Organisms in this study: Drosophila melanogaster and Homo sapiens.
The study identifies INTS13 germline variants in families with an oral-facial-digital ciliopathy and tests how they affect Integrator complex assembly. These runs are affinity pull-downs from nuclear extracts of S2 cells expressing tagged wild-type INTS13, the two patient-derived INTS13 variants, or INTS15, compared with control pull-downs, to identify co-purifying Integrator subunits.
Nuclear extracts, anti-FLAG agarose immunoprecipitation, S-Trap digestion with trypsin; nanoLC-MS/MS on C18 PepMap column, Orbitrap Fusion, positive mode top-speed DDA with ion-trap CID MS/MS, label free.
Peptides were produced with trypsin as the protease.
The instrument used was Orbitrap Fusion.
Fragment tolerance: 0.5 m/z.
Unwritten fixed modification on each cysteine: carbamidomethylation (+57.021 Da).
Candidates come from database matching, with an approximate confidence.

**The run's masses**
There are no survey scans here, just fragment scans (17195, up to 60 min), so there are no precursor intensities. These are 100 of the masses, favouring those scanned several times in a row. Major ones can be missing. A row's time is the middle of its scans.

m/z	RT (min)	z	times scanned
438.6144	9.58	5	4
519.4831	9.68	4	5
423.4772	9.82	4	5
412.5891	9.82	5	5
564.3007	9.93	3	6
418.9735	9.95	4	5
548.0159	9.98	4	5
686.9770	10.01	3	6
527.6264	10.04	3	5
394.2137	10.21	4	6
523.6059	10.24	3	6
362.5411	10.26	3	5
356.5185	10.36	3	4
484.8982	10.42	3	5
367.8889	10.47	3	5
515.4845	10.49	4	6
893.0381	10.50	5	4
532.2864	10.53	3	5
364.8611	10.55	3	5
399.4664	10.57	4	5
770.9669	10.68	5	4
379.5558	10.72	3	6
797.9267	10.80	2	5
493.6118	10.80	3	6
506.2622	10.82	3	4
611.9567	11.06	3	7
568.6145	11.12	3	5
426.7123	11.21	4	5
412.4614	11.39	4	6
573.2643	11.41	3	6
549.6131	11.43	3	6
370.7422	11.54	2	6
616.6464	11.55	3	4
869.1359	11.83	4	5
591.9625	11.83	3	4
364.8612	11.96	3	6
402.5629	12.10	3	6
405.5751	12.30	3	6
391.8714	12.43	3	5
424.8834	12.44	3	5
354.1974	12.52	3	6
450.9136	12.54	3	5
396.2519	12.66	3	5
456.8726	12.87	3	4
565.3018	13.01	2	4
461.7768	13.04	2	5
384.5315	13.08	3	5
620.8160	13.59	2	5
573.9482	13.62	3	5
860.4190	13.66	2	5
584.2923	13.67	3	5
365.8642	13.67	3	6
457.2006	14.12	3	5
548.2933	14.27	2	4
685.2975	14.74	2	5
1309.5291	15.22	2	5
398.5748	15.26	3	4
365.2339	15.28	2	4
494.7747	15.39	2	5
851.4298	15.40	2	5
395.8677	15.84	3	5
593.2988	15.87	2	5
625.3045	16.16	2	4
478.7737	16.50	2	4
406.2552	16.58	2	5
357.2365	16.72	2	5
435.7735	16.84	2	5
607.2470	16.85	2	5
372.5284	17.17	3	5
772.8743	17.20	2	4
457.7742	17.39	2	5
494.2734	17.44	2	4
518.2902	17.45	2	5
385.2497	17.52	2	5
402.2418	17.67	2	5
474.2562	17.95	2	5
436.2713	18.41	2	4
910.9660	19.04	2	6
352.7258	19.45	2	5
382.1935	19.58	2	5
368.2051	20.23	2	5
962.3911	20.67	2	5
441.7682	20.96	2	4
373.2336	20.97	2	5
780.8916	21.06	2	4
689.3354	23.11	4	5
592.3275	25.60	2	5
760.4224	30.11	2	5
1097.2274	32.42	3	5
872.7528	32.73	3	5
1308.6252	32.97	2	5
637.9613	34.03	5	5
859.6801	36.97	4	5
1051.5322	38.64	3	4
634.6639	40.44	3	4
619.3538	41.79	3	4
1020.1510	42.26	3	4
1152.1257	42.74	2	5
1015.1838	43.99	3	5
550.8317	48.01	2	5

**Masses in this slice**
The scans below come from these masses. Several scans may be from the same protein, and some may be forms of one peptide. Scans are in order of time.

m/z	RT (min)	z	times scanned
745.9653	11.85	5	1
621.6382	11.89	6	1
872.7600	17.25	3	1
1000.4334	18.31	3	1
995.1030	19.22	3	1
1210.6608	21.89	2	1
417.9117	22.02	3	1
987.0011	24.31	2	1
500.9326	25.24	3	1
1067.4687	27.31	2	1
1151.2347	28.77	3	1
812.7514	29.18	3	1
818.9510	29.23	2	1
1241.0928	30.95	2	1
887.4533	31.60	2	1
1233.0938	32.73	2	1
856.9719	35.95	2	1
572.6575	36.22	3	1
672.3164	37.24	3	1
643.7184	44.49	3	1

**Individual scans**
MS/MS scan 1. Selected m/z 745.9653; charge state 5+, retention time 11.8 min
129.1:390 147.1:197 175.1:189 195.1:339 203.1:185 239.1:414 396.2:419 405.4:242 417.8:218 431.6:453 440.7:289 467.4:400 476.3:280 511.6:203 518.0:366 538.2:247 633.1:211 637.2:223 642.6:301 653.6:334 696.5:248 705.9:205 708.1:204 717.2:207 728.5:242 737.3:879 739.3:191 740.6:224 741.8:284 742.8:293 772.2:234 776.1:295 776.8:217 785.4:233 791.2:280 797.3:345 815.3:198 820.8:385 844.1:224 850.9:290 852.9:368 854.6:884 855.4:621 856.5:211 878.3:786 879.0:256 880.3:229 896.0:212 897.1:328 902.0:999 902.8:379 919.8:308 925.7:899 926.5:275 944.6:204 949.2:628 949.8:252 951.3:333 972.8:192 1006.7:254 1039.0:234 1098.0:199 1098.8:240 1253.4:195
Peak identities:
y(1)	175.1
y(17)++	1098.0
y(19)+++	797.3
y(20)+++	820.8
y(21)+++	854.6
y(22)+++	878.3
y(23)+++	902.0
y(24)+++	925.7
y(25)+++	949.2
y(27)+++	1006.7
b(2)	195.1
b(5)	467.4
b(6)	538.2
b(7)	637.2
b(9)++	405.4
b(10)++	440.7
b(11)	951.3
b(11)++	476.3
b(21)++	944.6
b(10) or b(20)++	880.3
Peptide call: GHNTGAVATAAAAATAGHTQQQLQQQHHHQNQQQR picked at isotope +1 (98%)
Source protein: Transcription factor E2f1 (E2f1, Q27368)

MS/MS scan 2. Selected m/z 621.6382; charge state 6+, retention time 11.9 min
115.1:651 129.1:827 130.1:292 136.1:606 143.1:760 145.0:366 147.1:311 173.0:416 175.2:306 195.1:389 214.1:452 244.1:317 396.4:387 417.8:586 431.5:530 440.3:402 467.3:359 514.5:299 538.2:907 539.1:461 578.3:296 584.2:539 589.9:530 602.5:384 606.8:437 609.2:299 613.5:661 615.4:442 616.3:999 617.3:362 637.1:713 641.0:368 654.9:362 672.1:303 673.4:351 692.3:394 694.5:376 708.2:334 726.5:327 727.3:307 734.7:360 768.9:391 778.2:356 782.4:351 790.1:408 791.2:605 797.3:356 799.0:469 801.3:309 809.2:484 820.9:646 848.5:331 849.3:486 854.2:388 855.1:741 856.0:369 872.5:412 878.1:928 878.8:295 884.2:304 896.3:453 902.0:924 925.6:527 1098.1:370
Peak identities:
y(1)	175.2
y(5)	673.4
y(6)	801.3
y(17)++	1098.1
y(18)+++	778.2
y(19)+++	797.3
y(20)+++	820.9
y(23)+++	902.0
y(24)+++	925.6
b(2)	195.1
b(6)	538.2
b(7)	637.1
b(8)	708.2
b(9)	809.2
a(7)	609.2
Peptide call: GHNTGAVATAAAAATAGHTQQQLQQQHHHQNQQQR (99%)
Source protein: Transcription factor E2f1 (E2f1, Q27368)

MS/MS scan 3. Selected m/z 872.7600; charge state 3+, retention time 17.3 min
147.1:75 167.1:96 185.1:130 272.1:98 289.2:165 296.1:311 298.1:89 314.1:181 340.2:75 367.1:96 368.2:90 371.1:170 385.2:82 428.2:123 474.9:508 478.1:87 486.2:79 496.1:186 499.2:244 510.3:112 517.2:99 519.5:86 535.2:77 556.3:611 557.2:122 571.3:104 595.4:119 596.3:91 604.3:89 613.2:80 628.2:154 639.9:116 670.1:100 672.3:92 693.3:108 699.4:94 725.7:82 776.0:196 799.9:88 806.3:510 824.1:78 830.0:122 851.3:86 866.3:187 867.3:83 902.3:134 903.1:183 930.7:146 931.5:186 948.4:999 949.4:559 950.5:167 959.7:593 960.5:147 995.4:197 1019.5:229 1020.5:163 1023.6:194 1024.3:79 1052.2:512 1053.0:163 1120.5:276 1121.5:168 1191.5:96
Peak identities:
y(1)	147.1
y(3)	289.2
y(6)	556.3
y(7)	693.3
y(9)	851.3
y(10)	948.4
y(10)++	474.9
y(11)	1019.5
y(11)++	510.3
y(12)	1120.5
y(13)	1191.5
y(18)++	776.0
y(21)++	902.3
y(23)++	959.7
y(24)++	995.4
y(25)++	1023.6
y(26)++	1052.2
y(29)+++	806.3
b(3)	298.1
b(4)	385.2
b(7)	628.2
y(3)-NH3	272.1
y(4)-NH3	371.1
b(4)-H2O	367.1
b(5)-H2O	496.1
a(5)	486.2
y(6) iso1	557.2
y(10) iso1	949.4
y(11) iso1	1020.5
y(12) iso1	1121.5
Peptide call: [Acetyl]-SAPSEGGAGGGPVGGGSTATAPSAHPAVAAK (99%)
Source protein: Sin3A-associated protein 130, isoform A (Sap130, Q9XZ09)

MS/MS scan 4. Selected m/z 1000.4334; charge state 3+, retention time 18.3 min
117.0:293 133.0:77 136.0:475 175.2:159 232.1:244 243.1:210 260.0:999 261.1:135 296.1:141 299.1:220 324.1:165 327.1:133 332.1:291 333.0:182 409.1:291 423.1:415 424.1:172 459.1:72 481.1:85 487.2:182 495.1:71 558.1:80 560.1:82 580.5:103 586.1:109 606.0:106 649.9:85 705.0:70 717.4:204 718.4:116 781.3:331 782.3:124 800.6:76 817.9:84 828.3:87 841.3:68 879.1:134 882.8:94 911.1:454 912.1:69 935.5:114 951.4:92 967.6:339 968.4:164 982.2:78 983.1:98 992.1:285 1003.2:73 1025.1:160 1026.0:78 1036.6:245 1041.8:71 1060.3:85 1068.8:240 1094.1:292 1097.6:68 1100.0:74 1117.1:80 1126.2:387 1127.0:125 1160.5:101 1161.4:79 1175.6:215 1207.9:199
Peak identities:
y(1)	175.2
y(3)	409.1
y(6)	781.3
y(10)	1160.5
y(14)++	882.8
y(15)++	911.1
y(17)++	1025.1
y(18)++	1068.8
y(19)++	1126.2
y(20)++	1207.9
b(2)	260.0
b(3)	423.1
b(4)	586.1
b(7)	951.4
b(17)++	1041.8
y(19)-H2O++	1117.1
a(2)	232.1
y(16)++ or y(23)+++	967.6
immonium Y	136.0
y(6) iso1	782.3
Peptide call: VCYYYDSDIGNYYYGQGHPM[Oxidation]KPHR (99%)
Source protein: Histone deacetylase HDAC1 (HDAC1, Q94517)

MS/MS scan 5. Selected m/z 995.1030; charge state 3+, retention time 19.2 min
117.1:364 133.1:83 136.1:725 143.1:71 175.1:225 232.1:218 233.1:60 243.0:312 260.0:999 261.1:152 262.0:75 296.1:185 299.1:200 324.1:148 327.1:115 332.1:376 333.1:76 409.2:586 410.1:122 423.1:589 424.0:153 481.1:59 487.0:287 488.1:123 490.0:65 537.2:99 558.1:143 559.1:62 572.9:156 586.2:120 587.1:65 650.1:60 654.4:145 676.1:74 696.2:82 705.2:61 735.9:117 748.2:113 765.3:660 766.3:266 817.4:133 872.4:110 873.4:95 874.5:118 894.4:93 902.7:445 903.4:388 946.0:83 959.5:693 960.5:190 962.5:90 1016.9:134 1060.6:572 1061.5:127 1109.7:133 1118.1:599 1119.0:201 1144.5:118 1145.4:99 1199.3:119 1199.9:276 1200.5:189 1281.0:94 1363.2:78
Relative to scan 4, the neutral mass is about 15.99 Da lighter. Recurring here: scan 4's b(2), b(3), b(4), y(1) and y(3). Moved by the same mass, divided by the ion's charge: that scan's y(6) to 765.3, y(10) to 1144.5, y(14)++ to 874.5, y(15)++ to 903.4, y(17)++ to 1016.9.
Peak identities:
y(1)	175.1
y(3)	409.2
y(4)	537.2
y(6)	765.3
y(10)	1144.5
y(10)++	572.9
y(11)++	654.4
y(12)++	735.9
y(13)++	817.4
y(14)++	874.5
y(15)++	903.4
y(17)++	1016.9
y(18)++	1060.6
y(19)++	1118.1
y(20)++	1199.9
y(21)++	1281.0
b(2)	260.0
b(3)	423.1
b(4)	586.2
a(2)	232.1
y(8) or y(16)++	959.5
b(18)++ or y(19)-NH3++	1109.7
immonium Y	136.1
y(3) iso1	410.1
b(3) iso1	424.0
y(6) iso1	766.3
y(10) iso1	1145.4
Peptide call: VCYYYDSDIGNYYYGQGHPMKPHR (99%)
Source protein: Histone deacetylase HDAC1 (HDAC1, Q94517)

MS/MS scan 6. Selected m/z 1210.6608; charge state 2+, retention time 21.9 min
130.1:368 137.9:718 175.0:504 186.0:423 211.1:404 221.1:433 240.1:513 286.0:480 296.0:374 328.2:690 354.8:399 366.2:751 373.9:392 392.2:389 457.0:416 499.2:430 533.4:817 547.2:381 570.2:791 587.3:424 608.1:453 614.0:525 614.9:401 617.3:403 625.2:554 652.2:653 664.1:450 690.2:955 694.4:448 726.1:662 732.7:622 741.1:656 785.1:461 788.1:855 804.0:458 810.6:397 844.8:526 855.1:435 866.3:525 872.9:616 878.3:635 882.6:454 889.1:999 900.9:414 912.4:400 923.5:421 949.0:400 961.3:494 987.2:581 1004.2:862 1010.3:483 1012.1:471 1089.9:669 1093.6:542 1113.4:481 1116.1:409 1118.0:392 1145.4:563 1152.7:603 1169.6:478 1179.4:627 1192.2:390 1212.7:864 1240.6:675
Peak identities: none
Peptide call: no peptide assigned

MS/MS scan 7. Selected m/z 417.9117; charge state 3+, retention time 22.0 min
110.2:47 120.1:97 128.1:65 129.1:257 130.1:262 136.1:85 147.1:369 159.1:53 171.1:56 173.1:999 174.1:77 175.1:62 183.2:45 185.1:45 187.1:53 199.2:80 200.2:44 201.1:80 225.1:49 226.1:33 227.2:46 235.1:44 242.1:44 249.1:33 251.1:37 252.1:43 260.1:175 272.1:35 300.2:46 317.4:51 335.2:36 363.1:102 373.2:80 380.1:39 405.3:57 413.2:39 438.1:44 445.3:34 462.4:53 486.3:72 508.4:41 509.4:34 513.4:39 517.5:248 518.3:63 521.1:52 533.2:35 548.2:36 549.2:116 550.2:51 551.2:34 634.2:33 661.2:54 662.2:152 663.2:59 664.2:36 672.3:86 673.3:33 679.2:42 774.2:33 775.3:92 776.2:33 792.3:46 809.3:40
Peak identities:
y(1)	147.1
y(2)	260.1
y(3)	373.2
y(4)	486.3
y(5)	672.3
y(6)++	405.3
y(7)++	462.4
b(2)	201.1
y(1)-H2O	129.1
y(1)-NH3	130.1
y(2)-H2O	242.1
a(2)	173.1
immonium W	159.1
y(5) iso1	673.3
Peptide call: SLQNHWLLLK (99%)
Source protein: GH01794p (Rcd5, Q9VZJ3)

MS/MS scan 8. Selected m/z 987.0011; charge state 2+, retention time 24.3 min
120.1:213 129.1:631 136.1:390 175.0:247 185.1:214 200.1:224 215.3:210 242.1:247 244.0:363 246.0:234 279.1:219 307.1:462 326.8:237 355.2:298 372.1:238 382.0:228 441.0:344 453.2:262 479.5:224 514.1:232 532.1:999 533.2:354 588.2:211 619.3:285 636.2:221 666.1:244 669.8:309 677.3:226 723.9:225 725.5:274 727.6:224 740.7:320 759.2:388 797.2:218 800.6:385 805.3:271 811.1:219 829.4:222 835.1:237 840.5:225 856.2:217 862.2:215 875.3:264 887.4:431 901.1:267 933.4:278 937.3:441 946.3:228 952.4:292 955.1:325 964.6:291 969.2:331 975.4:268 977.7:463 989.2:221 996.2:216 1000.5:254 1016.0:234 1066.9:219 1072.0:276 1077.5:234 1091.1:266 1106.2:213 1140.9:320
Peak identities:
y(2)	307.1
y(6)	759.2
y(8)	887.4
y(9)	1000.5
y(16)++	901.1
b(4)	372.1
y(1)-H2O	129.1
b(5)-H2O or y(4)-H2O	514.1
b(5) or y(4)	532.1
precursor-H2O++	977.7
Peptide call: ATQACLLTNLGAVQPQCK (90%)
Source protein: IP21418p (Sid, Q9VAU2)

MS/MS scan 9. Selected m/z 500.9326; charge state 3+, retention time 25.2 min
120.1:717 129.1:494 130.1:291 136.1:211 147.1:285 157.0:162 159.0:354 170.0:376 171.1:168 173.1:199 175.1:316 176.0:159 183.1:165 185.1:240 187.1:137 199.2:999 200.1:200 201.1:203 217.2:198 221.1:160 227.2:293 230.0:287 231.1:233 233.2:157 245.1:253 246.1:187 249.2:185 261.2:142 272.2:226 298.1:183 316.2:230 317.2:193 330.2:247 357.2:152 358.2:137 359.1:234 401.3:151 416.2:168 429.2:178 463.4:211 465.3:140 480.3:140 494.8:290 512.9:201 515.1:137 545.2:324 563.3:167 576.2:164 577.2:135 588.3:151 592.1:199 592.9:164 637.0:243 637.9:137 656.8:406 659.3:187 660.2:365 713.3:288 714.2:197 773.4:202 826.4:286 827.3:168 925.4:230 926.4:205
Peak identities:
y(1)	175.1
y(3)++	159.0
y(4)	416.2
y(6)	588.3
y(7)	659.3
y(7)++	330.2
Peptide call: SGDCPILVATAVAAR (90%)
Source protein: ATP-dependent RNA helicase bel (bel, Q9VHP0)

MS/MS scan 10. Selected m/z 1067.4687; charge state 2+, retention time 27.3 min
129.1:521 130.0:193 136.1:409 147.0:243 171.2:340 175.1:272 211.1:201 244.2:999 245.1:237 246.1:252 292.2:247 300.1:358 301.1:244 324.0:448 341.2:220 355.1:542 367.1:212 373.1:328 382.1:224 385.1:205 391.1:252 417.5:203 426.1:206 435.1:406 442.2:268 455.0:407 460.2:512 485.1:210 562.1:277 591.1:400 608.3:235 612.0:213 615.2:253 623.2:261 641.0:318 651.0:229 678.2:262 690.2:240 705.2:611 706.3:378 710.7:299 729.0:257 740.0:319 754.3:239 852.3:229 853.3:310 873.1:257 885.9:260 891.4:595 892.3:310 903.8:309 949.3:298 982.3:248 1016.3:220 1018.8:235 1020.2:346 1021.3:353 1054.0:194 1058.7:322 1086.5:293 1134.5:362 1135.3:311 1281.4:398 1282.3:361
Peak identities:
y(1)	147.0
y(2)	244.2
y(3)	373.1
y(4)	460.2
y(5)	591.1
y(6)	705.2
y(8)	891.4
y(10)	1134.5
y(11)	1281.4
b(2)	171.2
b(3)	300.1
b(5)	623.2
b(6)	754.3
b(7)	853.3
y(1)-H2O	129.1
y(4)-H2O	442.2
b(8)-H2O	982.3
precursor-H2O++	1058.7
immonium Y	136.1
y(8) iso1	892.3
y(10) iso1	1135.3
y(11) iso1	1282.3
Peptide call: IGEYCMVFNESVNMSEPK (99%)
Source protein: SOSS complex subunit B homolog (CG5181, Q9VM17)

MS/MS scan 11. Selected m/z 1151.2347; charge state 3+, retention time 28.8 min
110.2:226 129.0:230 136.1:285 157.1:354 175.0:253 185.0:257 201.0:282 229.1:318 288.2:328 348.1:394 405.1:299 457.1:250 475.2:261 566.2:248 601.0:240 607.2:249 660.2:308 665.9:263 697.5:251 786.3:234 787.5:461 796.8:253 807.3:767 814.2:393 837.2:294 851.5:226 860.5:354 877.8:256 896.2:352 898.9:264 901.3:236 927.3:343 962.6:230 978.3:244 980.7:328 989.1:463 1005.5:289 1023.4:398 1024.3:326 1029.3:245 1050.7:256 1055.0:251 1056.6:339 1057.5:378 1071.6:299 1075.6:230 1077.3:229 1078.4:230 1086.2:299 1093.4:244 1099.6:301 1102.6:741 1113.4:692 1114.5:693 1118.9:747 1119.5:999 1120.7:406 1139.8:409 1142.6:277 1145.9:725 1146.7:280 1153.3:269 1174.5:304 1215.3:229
Peak identities:
y(1)	175.0
y(9)	1056.6
y(14)++	787.5
y(16)++	901.3
y(16)+++	601.0
y(19)++	1050.7
y(22)++	1215.3
y(24)+++	896.2
b(2)	185.0
b(3)	348.1
b(4)	405.1
b(10)	1023.4
y(3)-NH3	457.1
b(10)-H2O	1005.5
a(2) or y(1)-H2O	157.1
y(10) or b(21)++	1113.4
immonium H	110.2
immonium Y	136.1
b(10) iso1	1024.3
Peptide call: SPYGSSSTQQTLDNGQLNPHLLGPPTAESLWR (90%)
Source protein: CREB-regulated transcription coactivator, isoform B (Crtc, M9PFU2)

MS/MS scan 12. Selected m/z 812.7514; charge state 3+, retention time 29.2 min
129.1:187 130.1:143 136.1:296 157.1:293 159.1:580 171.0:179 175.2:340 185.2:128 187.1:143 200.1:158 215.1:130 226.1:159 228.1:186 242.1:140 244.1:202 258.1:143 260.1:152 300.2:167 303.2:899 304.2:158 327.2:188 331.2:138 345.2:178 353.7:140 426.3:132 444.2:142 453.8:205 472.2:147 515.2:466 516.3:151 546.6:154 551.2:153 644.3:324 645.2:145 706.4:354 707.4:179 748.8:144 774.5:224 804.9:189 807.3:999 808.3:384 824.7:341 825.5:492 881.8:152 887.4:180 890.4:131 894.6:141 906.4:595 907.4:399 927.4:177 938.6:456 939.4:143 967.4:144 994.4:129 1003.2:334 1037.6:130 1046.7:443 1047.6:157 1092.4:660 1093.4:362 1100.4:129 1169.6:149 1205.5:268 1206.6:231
Peak identities:
y(1)	175.2
y(2)	303.2
y(4)	515.2
y(4)++	258.1
y(5)	644.3
y(6)	807.3
y(7)	906.4
y(7)++	453.8
y(8)	1092.4
y(9)	1205.5
y(12)++	774.5
y(13)++	824.7
y(14)++	881.8
y(15)++	938.6
y(16)++	1003.2
y(17)++	1046.7
b(2)	157.1
b(3)	244.1
b(4)	345.2
y(17)-H2O++	1037.6
b(3)-H2O	226.1
b(4)-H2O	327.2
a(2)	129.1
immonium Y	136.1
immonium W	159.1
y(4) iso1	516.3
y(5) iso1	645.2
y(6) iso1	808.3
y(7) iso1	907.4
y(8) iso1	1093.4
y(9) iso1	1206.6
Peptide call: VGSTSENITQTILWVYEPDKR (99%)
Source protein: ATP-dependent RNA helicase bel (bel, Q9VHP0)

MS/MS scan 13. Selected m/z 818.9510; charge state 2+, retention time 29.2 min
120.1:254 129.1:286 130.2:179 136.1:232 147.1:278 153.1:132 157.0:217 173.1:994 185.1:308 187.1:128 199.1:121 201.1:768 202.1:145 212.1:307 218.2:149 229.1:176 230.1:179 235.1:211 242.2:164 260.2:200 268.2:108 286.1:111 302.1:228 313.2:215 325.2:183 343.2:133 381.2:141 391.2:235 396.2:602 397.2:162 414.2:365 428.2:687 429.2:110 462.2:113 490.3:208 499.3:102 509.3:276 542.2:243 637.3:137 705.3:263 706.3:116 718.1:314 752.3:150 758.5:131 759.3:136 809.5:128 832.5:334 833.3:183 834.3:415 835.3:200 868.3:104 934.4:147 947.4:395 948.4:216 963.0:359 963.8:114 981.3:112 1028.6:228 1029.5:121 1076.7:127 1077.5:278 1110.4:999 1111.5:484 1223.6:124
Peak identities:
y(1)	147.1
y(2)	218.2
y(4)	428.2
y(5)	542.2
y(6)	705.3
y(7)	834.3
y(8)	947.4
y(9)	1110.4
y(10)	1223.6
b(2)	185.1
b(4)	414.2
y(1)-H2O	129.1
b(4)-H2O	396.2
b(5)-H2O	509.3
b(9)-H2O	1077.5
a(2)	157.0
a(5)	499.3
b(3) or y(3)-H2O	313.2
immonium Y	136.1
y(4) iso1	429.2
y(6) iso1	706.3
y(7) iso1	835.3
y(8) iso1	948.4
y(9) iso1	1111.5
Peptide call: ALQTIYLEYNPLAK (99%)
Source protein: Dynein axonemal assembly factor 1 homolog (sds22, Q9U3W5)

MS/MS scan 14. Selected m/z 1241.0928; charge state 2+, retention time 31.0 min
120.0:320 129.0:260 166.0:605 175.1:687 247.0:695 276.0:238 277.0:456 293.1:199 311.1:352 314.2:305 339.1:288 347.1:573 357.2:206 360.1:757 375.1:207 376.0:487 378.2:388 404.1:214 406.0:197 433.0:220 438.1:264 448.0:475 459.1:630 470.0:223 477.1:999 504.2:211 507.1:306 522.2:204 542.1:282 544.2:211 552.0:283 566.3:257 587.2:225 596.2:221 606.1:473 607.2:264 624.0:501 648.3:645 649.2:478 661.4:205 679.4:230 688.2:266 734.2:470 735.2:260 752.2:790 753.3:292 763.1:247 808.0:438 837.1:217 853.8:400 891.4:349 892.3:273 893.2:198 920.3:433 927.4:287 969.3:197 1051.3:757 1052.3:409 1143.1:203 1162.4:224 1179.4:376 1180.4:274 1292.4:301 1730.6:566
Peak identities:
y(1)	175.1
y(3)	347.1
y(4)	448.0
y(6)	648.3
y(7)	763.1
y(9)	891.4
y(10)	1051.3
y(11)	1179.4
y(12)	1292.4
b(2)	247.0
b(3)	376.0
b(4)	477.1
b(6)	752.2
b(8)	920.3
y(5)-NH3	544.2
y(11)-NH3	1162.4
b(4)-H2O	459.1
b(5)-H2O	606.1
b(6)-H2O	734.2
a(5)	596.2
immonium F	120.0
b(6) iso1	753.3
y(10) iso1	1052.3
y(11) iso1	1180.4
Peptide call: VM[Oxidation]ETFQPAAVVLQCGADSLTGDR (99%)
Source protein: Histone deacetylase HDAC1 (HDAC1, Q94517)

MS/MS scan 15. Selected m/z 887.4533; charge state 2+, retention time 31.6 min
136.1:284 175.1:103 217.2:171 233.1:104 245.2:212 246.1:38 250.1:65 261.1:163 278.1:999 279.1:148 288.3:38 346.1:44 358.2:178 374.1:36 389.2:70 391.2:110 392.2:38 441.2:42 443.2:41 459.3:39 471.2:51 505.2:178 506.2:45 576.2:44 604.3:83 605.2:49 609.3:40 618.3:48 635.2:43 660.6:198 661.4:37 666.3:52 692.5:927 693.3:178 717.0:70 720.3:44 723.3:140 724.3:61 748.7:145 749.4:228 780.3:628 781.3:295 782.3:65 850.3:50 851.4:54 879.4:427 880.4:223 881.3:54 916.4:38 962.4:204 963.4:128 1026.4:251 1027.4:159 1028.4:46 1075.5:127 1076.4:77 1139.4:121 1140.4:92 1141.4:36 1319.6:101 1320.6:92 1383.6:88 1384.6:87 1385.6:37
Peak identities:
y(1)	175.1
y(2)	288.3
y(3)	389.2
y(5)	609.3
y(6)	666.3
y(7)	723.3
y(8)	780.3
y(9)	879.4
y(10)	1026.4
y(11)	1139.4
y(13)	1383.6
y(13)++	692.5
b(2)	278.1
b(3)	391.2
b(5)	635.2
b(2)-NH3	261.1
b(3)-NH3	374.1
b(4)-NH3	471.2
b(5)-NH3	618.3
a(2)	250.1
a(6)	720.3
b(3) iso1	392.2
y(7) iso1	724.3
y(8) iso1	781.3
y(9) iso1	880.4
y(10) iso1	1027.4
y(11) iso1	1140.4
y(13) iso1	1384.6
Peptide call: YNLPFLM[Oxidation]VGGGGYTIR (99%)
Source protein: Histone deacetylase HDAC1 (HDAC1, Q94517)

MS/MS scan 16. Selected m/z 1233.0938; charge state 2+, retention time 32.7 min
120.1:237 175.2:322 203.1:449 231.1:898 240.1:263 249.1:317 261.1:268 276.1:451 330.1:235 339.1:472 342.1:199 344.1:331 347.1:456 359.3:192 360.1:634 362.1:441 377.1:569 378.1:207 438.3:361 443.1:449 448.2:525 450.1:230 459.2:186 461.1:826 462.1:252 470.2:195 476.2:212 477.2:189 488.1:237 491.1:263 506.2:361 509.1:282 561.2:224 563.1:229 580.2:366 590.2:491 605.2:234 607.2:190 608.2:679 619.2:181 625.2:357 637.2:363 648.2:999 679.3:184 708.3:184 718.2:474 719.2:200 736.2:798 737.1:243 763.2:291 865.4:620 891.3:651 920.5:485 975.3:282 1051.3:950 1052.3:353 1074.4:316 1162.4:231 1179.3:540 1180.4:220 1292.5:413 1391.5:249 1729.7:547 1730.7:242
Against scan 14, this peptide measures about 16.00 Da lighter. Shared peaks include scan 14's y(3), y(4), y(6), y(7), y(9), y(10), y(11) and y(12). Shifted by that mass: that scan's b(2) to 231.1, b(3) to 360.1, b(4) to 461.1, b(6) to 736.2.
Peak identities:
y(1)	175.2
y(3)	347.1
y(4)	448.2
y(5)	561.2
y(6)	648.2
y(7)	763.2
y(9)	891.3
y(10)	1051.3
y(11)	1179.3
y(12)	1292.5
y(13)	1391.5
y(17)	1729.7
y(17)++	865.4
b(2)	231.1
b(3)	360.1
b(4)	461.1
b(5)	608.2
b(6)	736.2
b(9)	975.3
b(10)	1074.4
y(3)-NH3	330.1
y(11)-NH3	1162.4
b(3)-H2O	342.1
b(4)-H2O	443.1
b(6)-H2O	718.2
a(2)	203.1
a(5)	580.2
a(6)	708.3
b(5)-H2O or y(11)++	590.2
immonium F	120.1
b(4) iso1	462.1
b(6) iso1	737.1
y(10) iso1	1052.3
y(11) iso1	1180.4
y(17) iso1	1730.7
Peptide call: VMETFQPAAVVLQCGADSLTGDR (99%)
Source protein: Histone deacetylase HDAC1 (HDAC1, Q94517)

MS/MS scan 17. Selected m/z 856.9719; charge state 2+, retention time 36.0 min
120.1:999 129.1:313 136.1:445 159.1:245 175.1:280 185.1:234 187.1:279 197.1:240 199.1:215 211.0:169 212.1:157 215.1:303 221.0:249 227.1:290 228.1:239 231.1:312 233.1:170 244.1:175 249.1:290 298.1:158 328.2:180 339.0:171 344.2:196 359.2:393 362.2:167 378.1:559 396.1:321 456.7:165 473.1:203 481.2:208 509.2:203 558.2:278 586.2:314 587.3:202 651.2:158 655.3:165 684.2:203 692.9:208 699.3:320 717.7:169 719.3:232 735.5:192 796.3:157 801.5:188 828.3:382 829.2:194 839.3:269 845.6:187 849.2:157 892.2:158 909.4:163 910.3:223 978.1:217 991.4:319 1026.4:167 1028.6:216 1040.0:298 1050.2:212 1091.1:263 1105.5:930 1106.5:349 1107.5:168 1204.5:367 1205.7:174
Peak identities:
y(1)	175.1
y(3)	359.2
y(4)	473.1
y(5)	586.2
y(6)	699.3
y(7)	828.3
y(8)	991.4
y(9)	1105.5
y(10)	1204.5
b(2)	249.1
b(3)	396.1
b(4)	509.2
b(3)-H2O	378.1
a(2)	221.0
a(4)	481.2
immonium Y	136.1
y(7) iso1	829.2
y(9) iso1	1106.5
y(10) iso1	1205.7
Peptide call: FTFLVNYELINAIR (99%)
Source protein: GH01794p (Rcd5, Q9VZJ3)

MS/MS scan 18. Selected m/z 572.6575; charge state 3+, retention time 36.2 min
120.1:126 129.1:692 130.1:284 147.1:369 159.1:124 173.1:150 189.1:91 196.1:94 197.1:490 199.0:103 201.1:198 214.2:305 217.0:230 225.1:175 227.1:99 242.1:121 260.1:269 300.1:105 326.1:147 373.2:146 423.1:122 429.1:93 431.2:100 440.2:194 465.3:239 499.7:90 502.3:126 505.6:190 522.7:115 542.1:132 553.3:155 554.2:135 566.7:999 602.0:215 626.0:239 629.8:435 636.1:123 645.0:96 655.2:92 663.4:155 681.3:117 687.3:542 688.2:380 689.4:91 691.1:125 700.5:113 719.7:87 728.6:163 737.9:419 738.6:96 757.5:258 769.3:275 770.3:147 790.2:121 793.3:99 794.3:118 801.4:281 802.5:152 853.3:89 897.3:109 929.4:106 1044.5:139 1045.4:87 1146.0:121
Peak identities:
y(1)	147.1
y(2)	260.1
y(3)	373.2
y(4)	502.3
y(6)	801.4
y(7)	929.4
y(7)++	465.3
y(8)	1044.5
y(8)++	522.7
y(10)++	629.8
y(11)++	687.3
y(12)++	737.9
y(13)++	794.3
b(2)	242.1
y(1)-H2O	129.1
b(2)-NH3	225.1
b(3)-NH3	326.1
b(4)-H2O	440.2
b(5)-H2O	553.3
b(6)-NH3	655.2
b(7)-H2O	769.3
b(11)-H2O++	663.4
a(2)	214.2
precursor-H2O+++	566.7
immonium W	159.1
b(7)-H2O iso1	770.3
y(6) iso1	802.5
y(8) iso1	1045.4
Peptide call: QLTDLTDKLWELLK (99%)
Source protein: Protein zwilch (Zwilch, Q9VA00)

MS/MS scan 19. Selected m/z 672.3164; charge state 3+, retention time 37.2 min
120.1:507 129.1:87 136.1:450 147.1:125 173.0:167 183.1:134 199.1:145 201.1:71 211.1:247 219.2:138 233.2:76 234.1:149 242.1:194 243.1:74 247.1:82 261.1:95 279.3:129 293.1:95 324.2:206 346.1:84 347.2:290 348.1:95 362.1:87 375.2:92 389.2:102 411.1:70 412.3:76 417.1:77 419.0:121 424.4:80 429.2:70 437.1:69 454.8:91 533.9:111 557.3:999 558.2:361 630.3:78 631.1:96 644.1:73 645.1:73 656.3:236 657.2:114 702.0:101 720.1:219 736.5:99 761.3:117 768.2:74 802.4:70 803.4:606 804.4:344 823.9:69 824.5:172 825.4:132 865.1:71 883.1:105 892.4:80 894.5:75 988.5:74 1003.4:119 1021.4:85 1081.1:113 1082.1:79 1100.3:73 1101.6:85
Peak identities:
y(1)	147.1
y(2)	234.1
y(3)	347.2
y(5)	557.3
y(5)++	279.3
y(6)	656.3
y(7)	803.4
b(2)	173.0
b(4)	419.0
b(7)	720.1
b(8)	883.1
y(1)-H2O	129.1
b(6)-H2O	631.1
b(7)-H2O	702.0
b(8)-H2O	865.1
immonium F	120.1
immonium Y	136.1
y(5) iso1	558.2
y(6) iso1	657.2
y(7) iso1	804.4
Peptide call: DGMDDDAYESIFVPIISK (99%)
Source protein: Histone deacetylase HDAC1 (HDAC1, Q94517)

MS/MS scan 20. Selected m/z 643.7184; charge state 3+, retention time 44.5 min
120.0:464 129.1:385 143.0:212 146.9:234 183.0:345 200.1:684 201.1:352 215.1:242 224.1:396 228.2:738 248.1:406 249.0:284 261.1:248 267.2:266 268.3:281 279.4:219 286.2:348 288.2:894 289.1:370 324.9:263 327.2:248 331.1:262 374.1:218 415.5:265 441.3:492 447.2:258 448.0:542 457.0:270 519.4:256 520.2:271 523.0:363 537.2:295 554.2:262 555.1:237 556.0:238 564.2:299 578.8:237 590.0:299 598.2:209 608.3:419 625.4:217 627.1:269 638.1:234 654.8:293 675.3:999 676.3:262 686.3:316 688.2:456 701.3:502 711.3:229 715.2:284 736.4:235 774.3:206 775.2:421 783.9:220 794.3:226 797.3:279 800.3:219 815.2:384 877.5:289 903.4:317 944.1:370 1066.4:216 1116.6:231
Peak identities:
y(1)	146.9
y(2)	248.1
y(5)	519.4
y(7)	675.3
y(8)	774.3
y(9)	903.4
y(13)++	688.2
y(15)++	794.3
b(2)	228.2
b(5)	554.2
b(6)	701.3
b(10)++	578.8
y(1)-H2O	129.1
b(5)-NH3	537.2
b(7)-NH3	797.3
a(2)	200.1
immonium F	120.0
y(7) iso1	676.3
Peptide call: NINVIFIVLEVGVATVTK (99%)
Source protein: SOSS complex subunit B homolog (CG5181, Q9VM17)

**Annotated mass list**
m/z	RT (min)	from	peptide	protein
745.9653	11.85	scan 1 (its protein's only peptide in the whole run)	GHNTGAVATAAAAATAGHTQQQLQQQHHHQNQQQR picked at isotope +1	E2f1 (rests on one peptide)
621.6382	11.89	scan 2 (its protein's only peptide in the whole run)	GHNTGAVATAAAAATAGHTQQQLQQQHHHQNQQQR	E2f1 (rests on one peptide)
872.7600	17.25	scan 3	[Acetyl]-SAPSEGGAGGGPVGGGSTATAPSAHPAVAAK	Sap130
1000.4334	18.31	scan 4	VCYYYDSDIGNYYYGQGHPM[Oxidation]KPHR	HDAC1
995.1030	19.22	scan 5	VCYYYDSDIGNYYYGQGHPMKPHR	HDAC1
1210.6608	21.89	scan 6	unassigned	-
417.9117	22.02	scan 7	SLQNHWLLLK	Rcd5
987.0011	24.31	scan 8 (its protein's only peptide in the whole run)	ATQACLLTNLGAVQPQCK	Sid (rests on one peptide)
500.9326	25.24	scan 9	SGDCPILVATAVAAR	bel
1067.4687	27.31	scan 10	IGEYCMVFNESVNMSEPK	CG5181
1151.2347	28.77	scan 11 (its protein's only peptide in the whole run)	SPYGSSSTQQTLDNGQLNPHLLGPPTAESLWR	Crtc (rests on one peptide)
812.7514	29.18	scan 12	VGSTSENITQTILWVYEPDKR	bel
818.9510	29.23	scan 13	ALQTIYLEYNPLAK	sds22
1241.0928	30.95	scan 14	VM[Oxidation]ETFQPAAVVLQCGADSLTGDR	HDAC1
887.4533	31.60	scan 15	YNLPFLM[Oxidation]VGGGGYTIR	HDAC1
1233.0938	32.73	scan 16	VMETFQPAAVVLQCGADSLTGDR	HDAC1
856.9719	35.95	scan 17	FTFLVNYELINAIR	Rcd5
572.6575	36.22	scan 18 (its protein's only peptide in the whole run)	QLTDLTDKLWELLK	Zwilch (rests on one peptide)
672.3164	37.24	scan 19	DGMDDDAYESIFVPIISK	HDAC1
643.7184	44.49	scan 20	NINVIFIVLEVGVATVTK	CG5181

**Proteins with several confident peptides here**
- Scans 4, 5, 14, 15, 16 and 19: 4 peptides of Histone deacetylase HDAC1 (HDAC1, Q94517). These scans cover residues 9-32, 228-268 and 289-304 of its 521 residues.
- Scans 7 and 17: 2 peptides of GH01794p (Rcd5, Q9VZJ3). These scans cover residues 362-371 and 554-567 of its 578 residues.
- Scans 9 and 12: 2 peptides of ATP-dependent RNA helicase bel (bel, Q9VHP0). These scans cover residues 520-540 and 607-621 of its 798 residues.
- Scans 10 and 20: 2 peptides of SOSS complex subunit B homolog (CG5181, Q9VM17). These scans cover residues 18-35 and 97-114 of its 204 residues.